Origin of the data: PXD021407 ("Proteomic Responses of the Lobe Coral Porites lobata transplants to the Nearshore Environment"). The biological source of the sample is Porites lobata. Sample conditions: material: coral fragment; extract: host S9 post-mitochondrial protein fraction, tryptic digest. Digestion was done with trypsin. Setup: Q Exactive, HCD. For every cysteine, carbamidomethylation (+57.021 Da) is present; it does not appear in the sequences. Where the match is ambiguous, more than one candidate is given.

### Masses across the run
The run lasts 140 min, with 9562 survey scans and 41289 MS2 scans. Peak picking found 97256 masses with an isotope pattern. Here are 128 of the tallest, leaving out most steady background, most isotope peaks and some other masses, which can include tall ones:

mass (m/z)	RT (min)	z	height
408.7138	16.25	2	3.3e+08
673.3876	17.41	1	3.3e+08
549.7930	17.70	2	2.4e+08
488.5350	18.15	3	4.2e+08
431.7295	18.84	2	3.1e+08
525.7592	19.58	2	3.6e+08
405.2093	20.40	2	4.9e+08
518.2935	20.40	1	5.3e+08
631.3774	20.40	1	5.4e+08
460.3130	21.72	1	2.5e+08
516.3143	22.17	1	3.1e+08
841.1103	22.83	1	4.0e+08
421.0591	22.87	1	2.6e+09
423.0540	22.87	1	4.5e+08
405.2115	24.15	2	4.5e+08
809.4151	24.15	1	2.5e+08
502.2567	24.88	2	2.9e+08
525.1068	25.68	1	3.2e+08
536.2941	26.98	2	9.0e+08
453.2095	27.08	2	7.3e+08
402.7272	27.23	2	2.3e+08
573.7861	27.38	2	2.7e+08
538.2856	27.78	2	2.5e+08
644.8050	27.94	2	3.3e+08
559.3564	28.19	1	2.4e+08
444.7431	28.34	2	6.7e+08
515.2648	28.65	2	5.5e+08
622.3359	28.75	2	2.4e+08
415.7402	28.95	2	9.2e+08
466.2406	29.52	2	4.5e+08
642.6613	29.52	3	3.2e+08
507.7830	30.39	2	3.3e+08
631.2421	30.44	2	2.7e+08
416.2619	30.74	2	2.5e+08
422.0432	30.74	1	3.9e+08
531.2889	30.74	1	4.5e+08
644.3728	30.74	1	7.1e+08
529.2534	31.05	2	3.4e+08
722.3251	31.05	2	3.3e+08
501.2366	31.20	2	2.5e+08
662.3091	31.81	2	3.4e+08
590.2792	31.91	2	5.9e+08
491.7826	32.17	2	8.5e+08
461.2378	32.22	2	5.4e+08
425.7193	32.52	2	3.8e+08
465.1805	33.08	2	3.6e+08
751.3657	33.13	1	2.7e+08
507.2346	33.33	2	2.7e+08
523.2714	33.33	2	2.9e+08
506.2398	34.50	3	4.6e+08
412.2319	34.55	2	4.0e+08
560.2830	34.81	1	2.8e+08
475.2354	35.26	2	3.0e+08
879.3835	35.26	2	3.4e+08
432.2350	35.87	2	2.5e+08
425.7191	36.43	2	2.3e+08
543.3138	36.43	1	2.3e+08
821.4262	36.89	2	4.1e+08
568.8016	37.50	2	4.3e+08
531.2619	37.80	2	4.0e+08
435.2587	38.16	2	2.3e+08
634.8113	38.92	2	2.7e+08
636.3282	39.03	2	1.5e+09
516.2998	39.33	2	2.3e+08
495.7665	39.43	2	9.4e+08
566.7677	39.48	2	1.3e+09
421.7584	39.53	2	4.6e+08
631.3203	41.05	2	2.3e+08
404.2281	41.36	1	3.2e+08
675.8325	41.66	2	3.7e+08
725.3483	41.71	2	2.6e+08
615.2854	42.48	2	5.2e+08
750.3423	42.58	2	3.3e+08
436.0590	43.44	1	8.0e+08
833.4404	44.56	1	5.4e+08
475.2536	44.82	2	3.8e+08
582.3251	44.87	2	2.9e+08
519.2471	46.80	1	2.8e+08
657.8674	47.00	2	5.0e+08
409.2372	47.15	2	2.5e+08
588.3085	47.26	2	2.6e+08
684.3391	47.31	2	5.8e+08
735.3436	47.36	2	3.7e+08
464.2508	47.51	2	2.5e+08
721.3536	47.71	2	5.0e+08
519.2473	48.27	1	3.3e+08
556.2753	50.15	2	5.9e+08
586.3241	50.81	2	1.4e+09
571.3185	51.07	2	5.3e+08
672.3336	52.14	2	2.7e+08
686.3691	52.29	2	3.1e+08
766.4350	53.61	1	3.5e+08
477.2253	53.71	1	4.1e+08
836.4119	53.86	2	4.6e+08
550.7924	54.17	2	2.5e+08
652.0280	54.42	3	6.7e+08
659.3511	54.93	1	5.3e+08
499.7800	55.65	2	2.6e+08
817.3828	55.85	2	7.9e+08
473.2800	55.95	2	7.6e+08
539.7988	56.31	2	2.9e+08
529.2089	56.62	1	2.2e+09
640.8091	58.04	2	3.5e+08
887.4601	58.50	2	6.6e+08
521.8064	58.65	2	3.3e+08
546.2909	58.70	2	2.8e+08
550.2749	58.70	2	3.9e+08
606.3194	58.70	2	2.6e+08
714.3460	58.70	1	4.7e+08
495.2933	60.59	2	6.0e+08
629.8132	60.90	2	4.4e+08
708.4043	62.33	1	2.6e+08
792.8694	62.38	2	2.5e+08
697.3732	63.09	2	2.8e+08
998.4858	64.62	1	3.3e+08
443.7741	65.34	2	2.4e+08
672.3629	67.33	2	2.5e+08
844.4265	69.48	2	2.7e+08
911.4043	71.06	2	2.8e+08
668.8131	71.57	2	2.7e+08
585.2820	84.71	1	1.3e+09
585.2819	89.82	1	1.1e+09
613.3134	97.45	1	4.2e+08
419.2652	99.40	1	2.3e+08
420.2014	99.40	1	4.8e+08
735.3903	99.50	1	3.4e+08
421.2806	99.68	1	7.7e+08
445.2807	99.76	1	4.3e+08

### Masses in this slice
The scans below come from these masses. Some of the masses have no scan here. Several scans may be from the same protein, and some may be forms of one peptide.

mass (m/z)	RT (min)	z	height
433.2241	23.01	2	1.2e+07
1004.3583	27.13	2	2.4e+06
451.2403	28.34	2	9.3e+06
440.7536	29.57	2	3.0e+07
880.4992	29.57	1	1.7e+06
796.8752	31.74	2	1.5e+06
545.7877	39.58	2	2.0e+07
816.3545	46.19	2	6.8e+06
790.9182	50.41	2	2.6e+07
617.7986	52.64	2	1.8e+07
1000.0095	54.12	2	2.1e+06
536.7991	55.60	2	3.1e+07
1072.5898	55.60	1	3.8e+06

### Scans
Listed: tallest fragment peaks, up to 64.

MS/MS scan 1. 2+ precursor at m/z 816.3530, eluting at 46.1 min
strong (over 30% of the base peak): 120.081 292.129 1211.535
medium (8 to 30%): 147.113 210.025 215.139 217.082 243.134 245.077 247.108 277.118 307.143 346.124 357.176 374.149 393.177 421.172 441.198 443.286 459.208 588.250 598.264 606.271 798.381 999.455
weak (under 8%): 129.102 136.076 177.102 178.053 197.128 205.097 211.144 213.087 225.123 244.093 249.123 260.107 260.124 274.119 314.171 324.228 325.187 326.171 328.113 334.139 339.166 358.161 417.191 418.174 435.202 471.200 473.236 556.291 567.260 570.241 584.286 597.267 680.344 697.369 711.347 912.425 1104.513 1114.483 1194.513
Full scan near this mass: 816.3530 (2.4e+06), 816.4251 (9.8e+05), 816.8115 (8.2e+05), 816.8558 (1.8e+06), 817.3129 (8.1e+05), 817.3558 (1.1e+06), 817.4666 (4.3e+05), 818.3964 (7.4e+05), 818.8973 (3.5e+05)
Call: SGFEPDSNSIYQCK
Chance of being right: 99%
Lower-ranked matches: none in contention
Protein: Uncharacterized protein (PLOB_00021375, A0ABN8NM82)
Ion assignments: 147.113 is y1 +K, 307.143 is y2 +C, 435.202 is y3 +Q, 598.264 is y4 +Y, 711.347 is y5 +I, 798.381 is y6 +S, 912.425 is y7 +N, 999.455 is y8 +S, 1114.483 is y9 +D, 1211.535 is y10 +P, 606.271 is y10++, 292.129 is b3 +SGF, 421.172 is b4 +E, 129.102 is y1-H2O, 417.191 is y3-H2O, 418.174 is y3-NH3, 1194.513 is y10-NH3, 597.267 is y10-H2O++, 274.119 is b3-H2O, 393.177 is a4, 177.102 is GF-CO internal, 205.097 is GF internal, 213.087 is PD internal, 249.123 is FE-CO internal, 277.118 is FE internal, 334.139 is GFE internal, 120.081 is immonium F, 136.076 is immonium Y

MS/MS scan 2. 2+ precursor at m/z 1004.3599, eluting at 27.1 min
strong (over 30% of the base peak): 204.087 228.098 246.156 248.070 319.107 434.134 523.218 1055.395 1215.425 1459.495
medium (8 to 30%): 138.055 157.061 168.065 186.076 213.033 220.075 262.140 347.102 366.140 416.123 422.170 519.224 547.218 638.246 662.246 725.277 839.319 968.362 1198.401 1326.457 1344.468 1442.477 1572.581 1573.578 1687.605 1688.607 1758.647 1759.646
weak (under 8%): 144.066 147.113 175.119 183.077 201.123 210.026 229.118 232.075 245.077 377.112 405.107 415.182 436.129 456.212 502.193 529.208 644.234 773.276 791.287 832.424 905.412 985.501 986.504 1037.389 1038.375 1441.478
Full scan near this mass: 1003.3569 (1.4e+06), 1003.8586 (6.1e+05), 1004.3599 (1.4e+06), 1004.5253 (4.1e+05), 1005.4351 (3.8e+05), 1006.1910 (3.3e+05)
Call: SCADIDECSENSDTCDK as its M+2 isotope
Chance of being right: 99%
Lower-ranked matches: none in contention
Protein: Uncharacterized protein (PLOB_00021375, A0ABN8NM82)
Ion assignments: 147.113 is y1 +K, 262.140 is y2 +D, 422.170 is y3 +C, 523.218 is y4 +T, 638.246 is y5 +D, 725.277 is y6 +S, 839.319 is y7 +N, 968.362 is y8 +E, 1055.395 is y9 +S, 1215.425 is y10 +C, 1344.468 is y11 +E, 1459.495 is y12 +D, 1572.581 is y13 +I, 1687.605 is y14 +D, 1758.647 is y15 +A, 248.070 is b2 +SC, 319.107 is b3 +A, 434.134 is b4 +D, 547.218 is b5 +I, 662.246 is b6 +D, 791.287 is b7 +E, 1037.389 is y9-H2O, 1038.375 is y9-NH3, 1198.401 is y10-NH3, 1326.457 is y11-H2O, 1441.478 is y12-H2O, 1442.477 is y12-NH3, 416.123 is b4-H2O, 529.208 is b5-H2O, 644.234 is b6-H2O, 773.276 is b7-H2O, 220.075 is a2, 519.224 is a5, 201.123 is DI-CO internal, 229.118 is DI internal, 232.075 is CA internal, 245.077 is DE internal, 347.102 is CAD internal, 377.112 is ECS internal, 405.107 is DEC internal, 415.182 is ADID internal, 1573.578 is y13 13C, 1688.607 is y14 13C, 1759.646 is y15 13C

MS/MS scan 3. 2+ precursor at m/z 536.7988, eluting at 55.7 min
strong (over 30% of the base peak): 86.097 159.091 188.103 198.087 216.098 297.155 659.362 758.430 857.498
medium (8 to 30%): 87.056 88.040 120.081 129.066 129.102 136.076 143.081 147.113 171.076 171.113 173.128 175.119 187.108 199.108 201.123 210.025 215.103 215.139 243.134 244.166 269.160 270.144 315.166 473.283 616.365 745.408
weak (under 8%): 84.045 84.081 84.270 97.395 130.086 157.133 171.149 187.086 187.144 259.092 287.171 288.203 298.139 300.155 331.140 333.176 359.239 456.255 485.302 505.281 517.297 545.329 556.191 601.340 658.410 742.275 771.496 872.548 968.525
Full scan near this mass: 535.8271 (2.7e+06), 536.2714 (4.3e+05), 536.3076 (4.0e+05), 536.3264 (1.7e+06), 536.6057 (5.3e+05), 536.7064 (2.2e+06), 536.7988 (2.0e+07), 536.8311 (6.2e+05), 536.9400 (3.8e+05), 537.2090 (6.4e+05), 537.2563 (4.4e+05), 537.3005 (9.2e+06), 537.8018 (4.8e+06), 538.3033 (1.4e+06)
Call: NTVVWNALR
Chance of being right: 99%
Lower-ranked matches: none in contention
Protein: Uncharacterized protein (PLOB_00021375, A0ABN8NM82)
Ion assignments: 175.119 is y1 +R, 288.203 is y2 +L, 359.239 is y3 +A, 473.283 is y4 +N, 659.362 is y5 +W, 758.430 is y6 +V, 857.498 is y7 +V, 216.098 is b2 +NT, 315.166 is b3 +V, 456.255 is y4-NH3, 198.087 is b2-H2O, 297.155 is b3-H2O, 298.139 is b3-NH3, 87.056 is a1, 188.103 is a2, 287.171 is a3, 173.128 is TV-CO internal, 201.123 is TV internal, 86.097 is immonium L/I, 159.091 is immonium W

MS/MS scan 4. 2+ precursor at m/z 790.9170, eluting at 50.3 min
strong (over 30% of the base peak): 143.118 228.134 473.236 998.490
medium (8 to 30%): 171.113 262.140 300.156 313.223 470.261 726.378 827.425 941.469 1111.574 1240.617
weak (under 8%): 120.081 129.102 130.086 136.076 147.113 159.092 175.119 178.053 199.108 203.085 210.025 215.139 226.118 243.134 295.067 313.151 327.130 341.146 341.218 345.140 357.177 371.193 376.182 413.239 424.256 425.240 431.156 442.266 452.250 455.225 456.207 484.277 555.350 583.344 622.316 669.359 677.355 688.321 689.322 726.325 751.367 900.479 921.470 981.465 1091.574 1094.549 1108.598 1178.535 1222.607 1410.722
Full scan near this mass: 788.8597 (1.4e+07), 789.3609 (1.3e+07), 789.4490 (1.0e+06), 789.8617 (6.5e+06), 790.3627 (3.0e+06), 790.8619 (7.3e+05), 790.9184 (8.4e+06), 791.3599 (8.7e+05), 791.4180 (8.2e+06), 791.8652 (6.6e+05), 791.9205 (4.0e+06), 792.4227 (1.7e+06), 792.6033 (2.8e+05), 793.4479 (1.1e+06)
Call: AVGIELGNTGPVPNDK
Chance of being right: 99%
Lower-ranked matches: none in contention
Protein: Uncharacterized protein (PLOB_00021375, A0ABN8NM82)
Ion assignments: 147.113 is y1 +K, 262.140 is y2 +D, 376.182 is y3 +N, 473.236 is y4 +P, 669.359 is y6 +PV, 726.378 is y7 +G, 827.425 is y8 +T, 941.469 is y9 +N, 998.490 is y10 +G, 1111.574 is y11 +L, 1240.617 is y12 +E, 677.355 is y13++ +I, 1410.722 is y14 +G, 171.113 is b2 +AV, 228.134 is b3 +G, 341.218 is b4 +I, 470.261 is b5 +E, 583.344 is b6 +L, 1108.598 is b12, 129.102 is y1-H2O, 130.086 is y1-NH3, 455.225 is y4-H2O, 456.207 is y4-NH3, 981.465 is y10-NH3, 1094.549 is y11-NH3, 1222.607 is y12-H2O, 452.250 is b5-H2O, 1091.574 is b12-NH3, 143.118 is a2, 313.223 is a4, 442.266 is a5, 555.350 is a6, 215.139 is IE-CO internal, 243.134 is IE internal, 300.156 is GIE internal, 327.130 is PND internal, 413.239 is GIEL internal

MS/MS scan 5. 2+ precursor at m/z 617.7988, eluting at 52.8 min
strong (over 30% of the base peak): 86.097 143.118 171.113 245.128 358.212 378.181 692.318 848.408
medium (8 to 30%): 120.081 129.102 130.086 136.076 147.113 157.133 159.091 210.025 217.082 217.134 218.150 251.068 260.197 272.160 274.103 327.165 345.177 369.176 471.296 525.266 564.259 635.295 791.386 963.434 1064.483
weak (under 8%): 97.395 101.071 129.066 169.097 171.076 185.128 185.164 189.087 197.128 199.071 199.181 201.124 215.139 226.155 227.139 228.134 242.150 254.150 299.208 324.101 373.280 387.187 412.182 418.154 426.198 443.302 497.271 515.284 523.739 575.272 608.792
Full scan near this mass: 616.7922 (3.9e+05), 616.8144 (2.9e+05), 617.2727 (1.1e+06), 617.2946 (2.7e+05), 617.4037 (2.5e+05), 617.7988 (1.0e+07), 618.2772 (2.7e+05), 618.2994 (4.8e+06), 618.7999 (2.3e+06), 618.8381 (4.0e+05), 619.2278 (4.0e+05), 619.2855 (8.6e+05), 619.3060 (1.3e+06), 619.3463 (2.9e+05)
Call: GLTDGVGAWCAK
Chance of being right: 99%
Lower-ranked matches: none in contention
Protein: Uncharacterized protein (PLOB_00021375, A0ABN8NM82)
Ion assignments: 147.113 is y1 +K, 218.150 is y2 +A, 378.181 is y3 +C, 564.259 is y4 +W, 635.295 is y5 +A, 692.318 is y6 +G, 791.386 is y7 +V, 848.408 is y8 +G, 963.434 is y9 +D, 1064.483 is y10 +T, 171.113 is b2 +GL, 272.160 is b3 +T, 387.187 is b4 +D, 129.102 is y1-H2O, 130.086 is y1-NH3, 201.124 is y2-NH3, 523.739 is y10-H2O++, 254.150 is b3-H2O, 369.176 is b4-H2O, 426.198 is b5-H2O, 525.266 is b6-H2O, 143.118 is a2, 608.792 is parent-H2O++, 101.071 is GA-CO internal, 129.066 is GA internal, 189.087 is TD-CO internal, 197.128 is LT-H2O internal, 199.071 is TD-H2O internal, 215.139 is LT internal, 217.082 is TD internal, 228.134 is VGA internal, 274.103 is TDG internal, 418.154 is AWC internal, 86.097 is immonium L/I, 159.091 is immonium W

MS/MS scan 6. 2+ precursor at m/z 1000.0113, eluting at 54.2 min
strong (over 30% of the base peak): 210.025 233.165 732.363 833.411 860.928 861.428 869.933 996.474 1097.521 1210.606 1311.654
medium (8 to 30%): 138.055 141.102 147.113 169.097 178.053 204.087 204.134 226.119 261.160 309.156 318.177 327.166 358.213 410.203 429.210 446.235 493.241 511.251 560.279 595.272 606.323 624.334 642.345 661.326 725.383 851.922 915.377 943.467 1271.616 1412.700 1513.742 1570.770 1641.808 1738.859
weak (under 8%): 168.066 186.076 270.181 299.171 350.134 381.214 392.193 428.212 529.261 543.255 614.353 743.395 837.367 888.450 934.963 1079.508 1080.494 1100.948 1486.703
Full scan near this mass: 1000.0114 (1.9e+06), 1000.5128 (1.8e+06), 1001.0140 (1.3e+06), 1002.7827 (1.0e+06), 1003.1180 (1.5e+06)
Call: IFPAGTTTLTYTATNQNGK
Chance of being right: 99%
Lower-ranked matches: none in contention
Protein: Uncharacterized protein (PLOB_00021375, A0ABN8NM82)
Ion assignments: 147.113 is y1 +K, 204.134 is y2 +G, 318.177 is y3 +N, 446.235 is y4 +Q, 560.279 is y5 +N, 661.326 is y6 +T, 732.363 is y7 +A, 833.411 is y8 +T, 996.474 is y9 +Y, 1097.521 is y10 +T, 1210.606 is y11 +L, 1311.654 is y12 +T, 1412.700 is y13 +T, 1513.742 is y14 +T, 1570.770 is y15 +G, 1641.808 is y16 +A, 1738.859 is y17 +P, 869.933 is y17++, 943.467 is y18++ +F, 261.160 is b2 +IF, 358.213 is b3 +P, 429.210 is y4-NH3, 543.255 is y5-NH3, 1079.508 is y10-H2O, 1080.494 is y10-NH3, 860.928 is y17-H2O++, 861.428 is y17-NH3++, 934.963 is y18-NH3++, 233.165 is a2, 141.102 is PA-CO internal, 169.097 is PA internal, 226.119 is PAG internal, 327.166 is PAGT internal, 428.212 is PAGTT internal, 529.261 is PAGTTT internal

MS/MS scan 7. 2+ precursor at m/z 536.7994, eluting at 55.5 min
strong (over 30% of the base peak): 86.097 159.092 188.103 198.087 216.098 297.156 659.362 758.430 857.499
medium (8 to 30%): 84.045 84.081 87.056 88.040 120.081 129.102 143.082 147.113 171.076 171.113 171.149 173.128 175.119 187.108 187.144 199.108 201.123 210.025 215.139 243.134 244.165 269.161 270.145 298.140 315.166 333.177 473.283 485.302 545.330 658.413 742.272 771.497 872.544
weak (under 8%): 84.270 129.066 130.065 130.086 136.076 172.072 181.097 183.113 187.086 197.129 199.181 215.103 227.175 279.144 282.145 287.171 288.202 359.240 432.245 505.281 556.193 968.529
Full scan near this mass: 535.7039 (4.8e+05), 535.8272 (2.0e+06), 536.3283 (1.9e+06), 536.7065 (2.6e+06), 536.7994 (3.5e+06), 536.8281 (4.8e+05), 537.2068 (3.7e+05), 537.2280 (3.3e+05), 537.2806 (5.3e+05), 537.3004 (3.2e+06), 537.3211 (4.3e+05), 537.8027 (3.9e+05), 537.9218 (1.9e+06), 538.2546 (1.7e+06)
The same precursor as scan 3 and at about the same time. Shared peaks include that scan's b3, y1, y2, y3, y4, y5, y6 and y7.
Call: NTVVWNALR
Chance of being right: 99%
Lower-ranked matches: none in contention
Protein: Uncharacterized protein (PLOB_00021375, A0ABN8NM82)
Ion assignments: 175.119 is y1 +R, 288.202 is y2 +L, 359.240 is y3 +A, 473.283 is y4 +N, 659.362 is y5 +W, 758.430 is y6 +V, 857.499 is y7 +V, 216.098 is b2 +NT, 315.166 is b3 +V, 198.087 is b2-H2O, 297.156 is b3-H2O, 298.140 is b3-NH3, 87.056 is a1, 188.103 is a2, 287.171 is a3, 173.128 is TV-CO internal, 183.113 is TV-H2O internal, 201.123 is TV internal, 86.097 is immonium L/I, 159.092 is immonium W

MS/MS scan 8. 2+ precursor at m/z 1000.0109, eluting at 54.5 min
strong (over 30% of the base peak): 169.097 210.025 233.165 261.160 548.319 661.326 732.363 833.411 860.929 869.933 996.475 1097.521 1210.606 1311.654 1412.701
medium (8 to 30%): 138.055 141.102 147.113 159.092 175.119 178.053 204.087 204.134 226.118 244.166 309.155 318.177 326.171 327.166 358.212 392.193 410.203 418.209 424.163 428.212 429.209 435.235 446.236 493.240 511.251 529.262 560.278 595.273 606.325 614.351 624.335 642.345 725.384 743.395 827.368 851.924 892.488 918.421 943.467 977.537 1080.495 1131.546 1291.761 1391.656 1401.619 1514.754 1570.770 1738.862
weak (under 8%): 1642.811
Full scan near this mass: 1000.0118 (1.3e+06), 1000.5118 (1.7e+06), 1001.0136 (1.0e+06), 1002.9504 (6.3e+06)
The same precursor as scan 6 and at about the same time. Recurring here: that scan's y10, y11, y12, y13, y15, y17, y17++ and y18++.
Call: IFPAGTTTLTYTATNQNGK
Chance of being right: 99%
Lower-ranked matches: none in contention
Protein: Uncharacterized protein (PLOB_00021375, A0ABN8NM82)
Ion assignments: 147.113 is y1 +K, 204.134 is y2 +G, 318.177 is y3 +N, 446.236 is y4 +Q, 560.278 is y5 +N, 661.326 is y6 +T, 732.363 is y7 +A, 833.411 is y8 +T, 996.475 is y9 +Y, 1097.521 is y10 +T, 1210.606 is y11 +L, 1311.654 is y12 +T, 1412.701 is y13 +T, 1570.770 is y15 +GT, 1738.862 is y17 +PA, 869.933 is y17++, 943.467 is y18++ +F, 261.160 is b2 +IF, 358.212 is b3 +P, 429.209 is y4-NH3, 1080.495 is y10-NH3, 860.929 is y17-H2O++, 233.165 is a2, 141.102 is PA-CO internal, 169.097 is PA internal, 226.118 is PAG internal, 327.166 is PAGT internal, 428.212 is PAGTT internal, 529.262 is PAGTTT internal

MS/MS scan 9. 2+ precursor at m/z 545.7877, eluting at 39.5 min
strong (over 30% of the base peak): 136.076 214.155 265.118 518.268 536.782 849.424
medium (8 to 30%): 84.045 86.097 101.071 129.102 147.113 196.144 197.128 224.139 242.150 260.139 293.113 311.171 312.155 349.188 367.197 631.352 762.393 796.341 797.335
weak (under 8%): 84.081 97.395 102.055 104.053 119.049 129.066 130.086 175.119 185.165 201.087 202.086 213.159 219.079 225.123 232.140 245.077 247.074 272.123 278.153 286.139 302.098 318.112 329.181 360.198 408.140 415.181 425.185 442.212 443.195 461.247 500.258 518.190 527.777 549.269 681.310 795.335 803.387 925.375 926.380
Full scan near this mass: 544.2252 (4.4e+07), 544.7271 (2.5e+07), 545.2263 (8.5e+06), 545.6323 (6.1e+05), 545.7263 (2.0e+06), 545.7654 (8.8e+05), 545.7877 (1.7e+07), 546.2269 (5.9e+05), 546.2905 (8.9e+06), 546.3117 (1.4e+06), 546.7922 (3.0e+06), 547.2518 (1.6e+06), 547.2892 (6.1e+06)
Call: QLSMIGTQGR
Chance of being right: 99%
Lower-ranked matches: none in contention
Protein: Uncharacterized protein (PLOB_00021375, A0ABN8NM82)
Ion assignments: 175.119 is y1 +R, 232.140 is y2 +G, 360.198 is y3 +Q, 461.247 is y4 +T, 518.268 is y5 +G, 631.352 is y6 +I, 762.393 is y7 +M, 849.424 is y8 +S, 242.150 is b2 +QL, 329.181 is b3 +S, 500.258 is y5-H2O, 224.139 is b2-H2O, 225.123 is b2-NH3, 311.171 is b3-H2O, 312.155 is b3-NH3, 442.212 is b4-H2O, 443.195 is b4-NH3, 101.071 is a1, 214.155 is a2, 536.782 is parent-H2O++, 219.079 is SM internal, 84.045 is immonium Q-NH3, 86.097 is immonium L/I, 104.053 is immonium M
Likely co-fragmented peptide: YEDMAEAMK, 2+, precursor 544.23. Ions: 147.113 is y1, 278.153 is y2, 293.113 is b2, 349.188 is y3, 408.140 is b3, 549.269 is y5, 795.335 is y7

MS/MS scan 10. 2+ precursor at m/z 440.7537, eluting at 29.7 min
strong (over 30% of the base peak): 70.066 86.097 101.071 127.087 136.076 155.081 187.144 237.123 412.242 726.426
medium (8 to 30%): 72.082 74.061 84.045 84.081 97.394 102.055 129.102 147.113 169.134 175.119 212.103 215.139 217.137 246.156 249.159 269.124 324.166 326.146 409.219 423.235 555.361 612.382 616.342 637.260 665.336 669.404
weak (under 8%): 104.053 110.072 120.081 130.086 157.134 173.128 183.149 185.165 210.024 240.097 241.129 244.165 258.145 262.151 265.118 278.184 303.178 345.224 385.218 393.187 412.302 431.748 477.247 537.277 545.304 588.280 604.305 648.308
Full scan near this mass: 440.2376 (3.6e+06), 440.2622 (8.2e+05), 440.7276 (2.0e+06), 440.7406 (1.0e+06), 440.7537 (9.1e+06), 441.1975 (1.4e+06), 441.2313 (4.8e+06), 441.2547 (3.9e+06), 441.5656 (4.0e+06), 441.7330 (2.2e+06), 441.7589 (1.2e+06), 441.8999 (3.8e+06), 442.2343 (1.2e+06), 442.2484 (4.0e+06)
Call: GPGGGPLVAR
Chance of being right: 99%
Lower-ranked matches: none in contention
Protein: Uncharacterized protein (PLOB_00021375, A0ABN8NM82)
Ion assignments: 175.119 is y1 +R, 246.156 is y2 +A, 345.224 is y3 +V, 555.361 is y5 +PL, 278.184 is y5++, 612.382 is y6 +G, 669.404 is y7 +G, 726.426 is y8 +G, 412.242 is y9++ +P, 155.081 is b2 +GP, 212.103 is b3 +G, 269.124 is b4 +G, 326.146 is b5 +G, 127.087 is a2, 241.129 is a4, 431.748 is parent-H2O++, 70.066 is immonium P, 72.082 is immonium V, 86.097 is immonium L/I

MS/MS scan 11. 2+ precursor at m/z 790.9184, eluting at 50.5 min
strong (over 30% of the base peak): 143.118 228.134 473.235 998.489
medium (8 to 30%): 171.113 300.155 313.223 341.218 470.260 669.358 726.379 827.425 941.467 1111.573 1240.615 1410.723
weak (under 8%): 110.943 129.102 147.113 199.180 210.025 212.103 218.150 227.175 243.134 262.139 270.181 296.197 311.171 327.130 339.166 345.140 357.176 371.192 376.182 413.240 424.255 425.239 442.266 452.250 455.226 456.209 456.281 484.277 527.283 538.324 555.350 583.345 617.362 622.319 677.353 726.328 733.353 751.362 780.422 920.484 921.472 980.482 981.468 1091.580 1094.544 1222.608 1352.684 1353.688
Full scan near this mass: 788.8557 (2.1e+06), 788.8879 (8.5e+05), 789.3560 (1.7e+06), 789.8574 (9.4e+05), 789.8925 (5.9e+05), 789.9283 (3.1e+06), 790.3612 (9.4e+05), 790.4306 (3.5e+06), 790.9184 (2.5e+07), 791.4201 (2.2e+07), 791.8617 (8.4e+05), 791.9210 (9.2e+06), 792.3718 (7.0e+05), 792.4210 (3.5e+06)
Same precursor as scan 4 and at about the same time. Shared peaks include that scan's y7, y8, y9, y10, y11, y12, y13++ and y14.
Call: AVGIELGNTGPVPNDK
Chance of being right: 99%
Lower-ranked matches: none in contention
Protein: Uncharacterized protein (PLOB_00021375, A0ABN8NM82)
Ion assignments: 147.113 is y1 +K, 262.139 is y2 +D, 376.182 is y3 +N, 473.235 is y4 +P, 669.358 is y6 +PV, 726.379 is y7 +G, 827.425 is y8 +T, 941.467 is y9 +N, 998.489 is y10 +G, 1111.573 is y11 +L, 1240.615 is y12 +E, 1353.688 is y13 +I, 677.353 is y13++, 1410.723 is y14 +G, 171.113 is b2 +AV, 228.134 is b3 +G, 341.218 is b4 +I, 470.260 is b5 +E, 583.345 is b6 +L, 129.102 is y1-H2O, 455.226 is y4-H2O, 456.209 is y4-NH3, 980.482 is y10-H2O, 981.468 is y10-NH3, 1094.544 is y11-NH3, 1222.608 is y12-H2O, 452.250 is b5-H2O, 1091.580 is b12-NH3, 143.118 is a2, 313.223 is a4, 442.266 is a5, 555.350 is a6, 212.103 is PN internal, 243.134 is IE internal, 270.181 is VGI internal, 300.155 is GIE internal, 311.171 is VPN internal, 327.130 is PND internal, 413.240 is GIEL internal

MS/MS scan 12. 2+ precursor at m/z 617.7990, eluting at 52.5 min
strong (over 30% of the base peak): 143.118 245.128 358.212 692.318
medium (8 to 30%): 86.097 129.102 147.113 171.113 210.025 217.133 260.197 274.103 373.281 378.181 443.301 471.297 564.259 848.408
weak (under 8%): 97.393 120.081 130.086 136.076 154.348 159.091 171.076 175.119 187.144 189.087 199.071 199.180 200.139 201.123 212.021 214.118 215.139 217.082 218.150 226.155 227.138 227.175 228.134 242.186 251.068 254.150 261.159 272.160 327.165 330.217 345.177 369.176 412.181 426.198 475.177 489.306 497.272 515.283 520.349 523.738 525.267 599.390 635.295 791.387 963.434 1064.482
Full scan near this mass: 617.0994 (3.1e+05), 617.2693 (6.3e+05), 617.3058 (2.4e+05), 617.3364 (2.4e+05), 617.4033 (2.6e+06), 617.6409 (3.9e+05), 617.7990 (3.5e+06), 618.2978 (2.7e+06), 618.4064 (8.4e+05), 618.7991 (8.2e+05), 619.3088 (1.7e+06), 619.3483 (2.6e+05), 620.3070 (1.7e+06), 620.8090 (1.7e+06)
The same precursor as scan 5 and at about the same time. Shared peaks include that scan's y3, y4, y5, y6, y7, y8, y9 and y10.
Call: GLTDGVGAWCAK
Chance of being right: 99%
Lower-ranked matches: none in contention
Protein: Uncharacterized protein (PLOB_00021375, A0ABN8NM82)
Ion assignments: 147.113 is y1 +K, 218.150 is y2 +A, 378.181 is y3 +C, 564.259 is y4 +W, 635.295 is y5 +A, 692.318 is y6 +G, 791.387 is y7 +V, 848.408 is y8 +G, 963.434 is y9 +D, 1064.482 is y10 +T, 171.113 is b2 +GL, 272.160 is b3 +T, 129.102 is y1-H2O, 130.086 is y1-NH3, 200.139 is y2-H2O, 201.123 is y2-NH3, 523.738 is y10-H2O++, 254.150 is b3-H2O, 369.176 is b4-H2O, 426.198 is b5-H2O, 525.267 is b6-H2O, 143.118 is a2, 214.118 is GVG internal, 228.134 is VGA internal, 274.103 is TDG internal, 475.177 is GAWC internal, 86.097 is immonium L/I, 159.091 is immonium W

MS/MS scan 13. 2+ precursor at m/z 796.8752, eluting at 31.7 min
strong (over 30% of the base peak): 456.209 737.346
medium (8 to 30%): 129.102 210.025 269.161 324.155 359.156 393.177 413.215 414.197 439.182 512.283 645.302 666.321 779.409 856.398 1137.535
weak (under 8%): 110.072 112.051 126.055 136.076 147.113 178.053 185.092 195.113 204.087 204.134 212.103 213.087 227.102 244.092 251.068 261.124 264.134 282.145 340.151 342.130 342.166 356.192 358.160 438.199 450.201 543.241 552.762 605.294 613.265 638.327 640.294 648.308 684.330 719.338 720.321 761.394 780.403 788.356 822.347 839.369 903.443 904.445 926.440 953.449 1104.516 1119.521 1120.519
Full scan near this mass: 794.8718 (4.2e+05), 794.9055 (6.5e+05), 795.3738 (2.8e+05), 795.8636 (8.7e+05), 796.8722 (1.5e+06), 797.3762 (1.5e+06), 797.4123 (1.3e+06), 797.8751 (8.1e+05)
Call: KLQCDPNPPSPPEN
Chance of being right: 99%
Lower-ranked matches: none in contention
Protein: Uncharacterized protein (PLOB_00021375, A0ABN8NM82)
Ion assignments: 359.156 is y3 +PEN, 456.209 is y4 +P, 543.241 is y5 +S, 640.294 is y6 +P, 737.346 is y7 +P, 645.302 is b5, 856.398 is b7 +PN, 953.449 is b8 +P, 1137.535 is b10 +PS, 666.321 is b12++ +PP, 244.092 is y2-H2O, 342.130 is y3-NH3, 438.199 is y4-H2O, 439.182 is y4-NH3, 719.338 is y7-H2O, 720.321 is y7-NH3, 839.369 is b7-NH3, 1119.521 is b10-H2O, 1120.519 is b10-NH3, 788.356 is parent-NH3++, 185.092 is PS internal, 195.113 is PP internal, 212.103 is PN internal, 213.087 is DP internal, 227.102 is PE internal, 264.134 is PPS-H2O internal, 282.145 is PPS internal, 324.155 is PPE internal, 605.294 is PPSPPE internal

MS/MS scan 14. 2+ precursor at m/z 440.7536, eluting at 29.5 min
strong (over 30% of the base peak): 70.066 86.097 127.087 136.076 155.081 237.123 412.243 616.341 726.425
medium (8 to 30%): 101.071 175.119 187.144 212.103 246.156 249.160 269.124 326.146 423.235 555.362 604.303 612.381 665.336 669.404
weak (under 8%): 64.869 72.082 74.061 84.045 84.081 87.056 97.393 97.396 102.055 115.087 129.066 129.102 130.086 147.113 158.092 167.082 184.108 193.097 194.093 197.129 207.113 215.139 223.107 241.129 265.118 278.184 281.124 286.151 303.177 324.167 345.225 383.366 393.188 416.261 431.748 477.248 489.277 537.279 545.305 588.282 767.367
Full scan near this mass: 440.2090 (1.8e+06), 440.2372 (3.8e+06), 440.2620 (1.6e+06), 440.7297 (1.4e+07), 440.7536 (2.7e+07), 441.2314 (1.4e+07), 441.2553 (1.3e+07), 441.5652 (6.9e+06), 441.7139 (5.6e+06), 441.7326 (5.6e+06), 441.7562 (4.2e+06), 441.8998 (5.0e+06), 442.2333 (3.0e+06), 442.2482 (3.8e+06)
The same precursor as scan 10 and at about the same time. The peaks in common include that scan's y2, y3, y5, y5++, y6, y7, y8 and y9++.
Call: GPGGGPLVAR
Chance of being right: 99%
Lower-ranked matches: none in contention
Protein: Uncharacterized protein (PLOB_00021375, A0ABN8NM82)
Ion assignments: 175.119 is y1 +R, 246.156 is y2 +A, 345.225 is y3 +V, 555.362 is y5 +PL, 278.184 is y5++, 612.381 is y6 +G, 669.404 is y7 +G, 726.425 is y8 +G, 412.243 is y9++ +P, 155.081 is b2 +GP, 212.103 is b3 +G, 269.124 is b4 +G, 326.146 is b5 +G, 158.092 is y1-NH3, 194.093 is b3-H2O, 127.087 is a2, 184.108 is a3, 241.129 is a4, 431.748 is parent-H2O++, 70.066 is immonium P, 72.082 is immonium V, 86.097 is immonium L/I

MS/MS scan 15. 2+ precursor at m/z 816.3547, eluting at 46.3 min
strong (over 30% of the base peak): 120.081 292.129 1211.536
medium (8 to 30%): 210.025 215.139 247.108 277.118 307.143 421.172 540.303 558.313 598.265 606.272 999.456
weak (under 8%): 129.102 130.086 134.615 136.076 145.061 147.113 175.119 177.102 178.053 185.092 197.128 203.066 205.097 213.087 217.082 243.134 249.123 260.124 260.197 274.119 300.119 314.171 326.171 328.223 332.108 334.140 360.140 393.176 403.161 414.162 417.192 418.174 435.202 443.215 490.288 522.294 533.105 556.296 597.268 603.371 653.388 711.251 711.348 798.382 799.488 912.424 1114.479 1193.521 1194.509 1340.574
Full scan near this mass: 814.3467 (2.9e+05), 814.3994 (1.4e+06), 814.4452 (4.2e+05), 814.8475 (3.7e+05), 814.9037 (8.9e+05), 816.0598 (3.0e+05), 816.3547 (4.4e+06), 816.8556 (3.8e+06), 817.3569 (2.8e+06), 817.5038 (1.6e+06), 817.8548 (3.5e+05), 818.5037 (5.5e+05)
The same precursor as scan 1 and at about the same time. The peaks in common include that scan's y4, y5, y6, y7, y8, y9, y10 and y10++.
Call: SGFEPDSNSIYQCK
Chance of being right: 99%
Lower-ranked matches: none in contention
Protein: Uncharacterized protein (PLOB_00021375, A0ABN8NM82)
Ion assignments: 147.113 is y1 +K, 307.143 is y2 +C, 435.202 is y3 +Q, 598.265 is y4 +Y, 711.348 is y5 +I, 798.382 is y6 +S, 912.424 is y7 +N, 999.456 is y8 +S, 1114.479 is y9 +D, 1211.536 is y10 +P, 606.272 is y10++, 1340.574 is y11 +E, 145.061 is b2 +SG, 292.129 is b3 +F, 421.172 is b4 +E, 129.102 is y1-H2O, 130.086 is y1-NH3, 417.192 is y3-H2O, 418.174 is y3-NH3, 1193.521 is y10-H2O, 1194.509 is y10-NH3, 597.268 is y10-H2O++, 274.119 is b3-H2O, 403.161 is b4-H2O, 393.176 is a4, 177.102 is GF-CO internal, 185.092 is PD-CO internal, 203.066 is DS internal, 205.097 is GF internal, 213.087 is PD internal, 249.123 is FE-CO internal, 277.118 is FE internal, 300.119 is PDS internal, 334.140 is GFE internal, 414.162 is PDSN internal, 120.081 is immonium F, 136.076 is immonium Y

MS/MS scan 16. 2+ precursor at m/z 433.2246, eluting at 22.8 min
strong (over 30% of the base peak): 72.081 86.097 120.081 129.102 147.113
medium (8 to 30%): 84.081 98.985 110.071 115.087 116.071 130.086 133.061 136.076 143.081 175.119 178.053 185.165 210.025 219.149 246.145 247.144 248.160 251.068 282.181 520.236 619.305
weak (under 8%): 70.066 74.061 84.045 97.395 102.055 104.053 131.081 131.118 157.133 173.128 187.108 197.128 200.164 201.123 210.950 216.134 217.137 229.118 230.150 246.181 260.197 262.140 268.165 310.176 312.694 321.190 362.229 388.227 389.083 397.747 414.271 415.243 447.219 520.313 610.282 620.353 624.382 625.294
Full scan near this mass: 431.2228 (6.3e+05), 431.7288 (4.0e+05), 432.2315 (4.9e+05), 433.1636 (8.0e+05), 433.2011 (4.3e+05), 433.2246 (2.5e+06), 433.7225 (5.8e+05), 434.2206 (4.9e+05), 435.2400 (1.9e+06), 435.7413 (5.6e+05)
Call: VFVGNSDK
Chance of being right: 50%
Lower-ranked matches: none in contention
Protein: Uncharacterized protein (PLOB_00021375, A0ABN8NM82), if the peptide is right
Ion assignments: 147.113 is y1 +K, 262.140 is y2 +D, 520.236 is y5 +GNS, 619.305 is y6 +V, 247.144 is b2 +VF, 129.102 is y1-H2O, 130.086 is y1-NH3, 219.149 is a2, 72.081 is immonium V, 84.081 is immonium K-NH3, 120.081 is immonium F

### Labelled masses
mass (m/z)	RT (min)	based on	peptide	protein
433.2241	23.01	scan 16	VFVGNSDK (only a guess)	Uncharacterized protein (A0ABN8NM82), if the peptide is right
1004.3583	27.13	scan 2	SCADIDECSENSDTCDK as its M+2 isotope	Uncharacterized protein (A0ABN8NM82)
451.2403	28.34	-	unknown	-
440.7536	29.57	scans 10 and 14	GPGGGPLVAR	Uncharacterized protein (A0ABN8NM82)
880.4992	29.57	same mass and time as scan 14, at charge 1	GPGGGPLVAR	Uncharacterized protein (A0ABN8NM82)
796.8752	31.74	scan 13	KLQCDPNPPSPPEN	Uncharacterized protein (A0ABN8NM82)
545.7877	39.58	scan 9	QLSMIGTQGR	Uncharacterized protein (A0ABN8NM82)
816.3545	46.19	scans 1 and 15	SGFEPDSNSIYQCK	Uncharacterized protein (A0ABN8NM82)
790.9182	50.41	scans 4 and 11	AVGIELGNTGPVPNDK	Uncharacterized protein (A0ABN8NM82)
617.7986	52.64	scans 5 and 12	GLTDGVGAWCAK	Uncharacterized protein (A0ABN8NM82)
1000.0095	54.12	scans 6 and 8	IFPAGTTTLTYTATNQNGK	Uncharacterized protein (A0ABN8NM82)
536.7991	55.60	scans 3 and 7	NTVVWNALR	Uncharacterized protein (A0ABN8NM82)
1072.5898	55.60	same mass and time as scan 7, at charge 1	NTVVWNALR	Uncharacterized protein (A0ABN8NM82)

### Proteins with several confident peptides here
- Scans 1, 2, 3, 4, 5, 6, 7, 8, 9, 10, 11, 12, 13, 14 and 15: 9 peptides of Uncharacterized protein (PLOB_00021375, A0ABN8NM82). These scans cover residues 75-90, 115-126, 144-153, 195-213, 429-445, 506-519, 830-848 and 939-952 of its 1261 residues. Scan 16 may belong here too.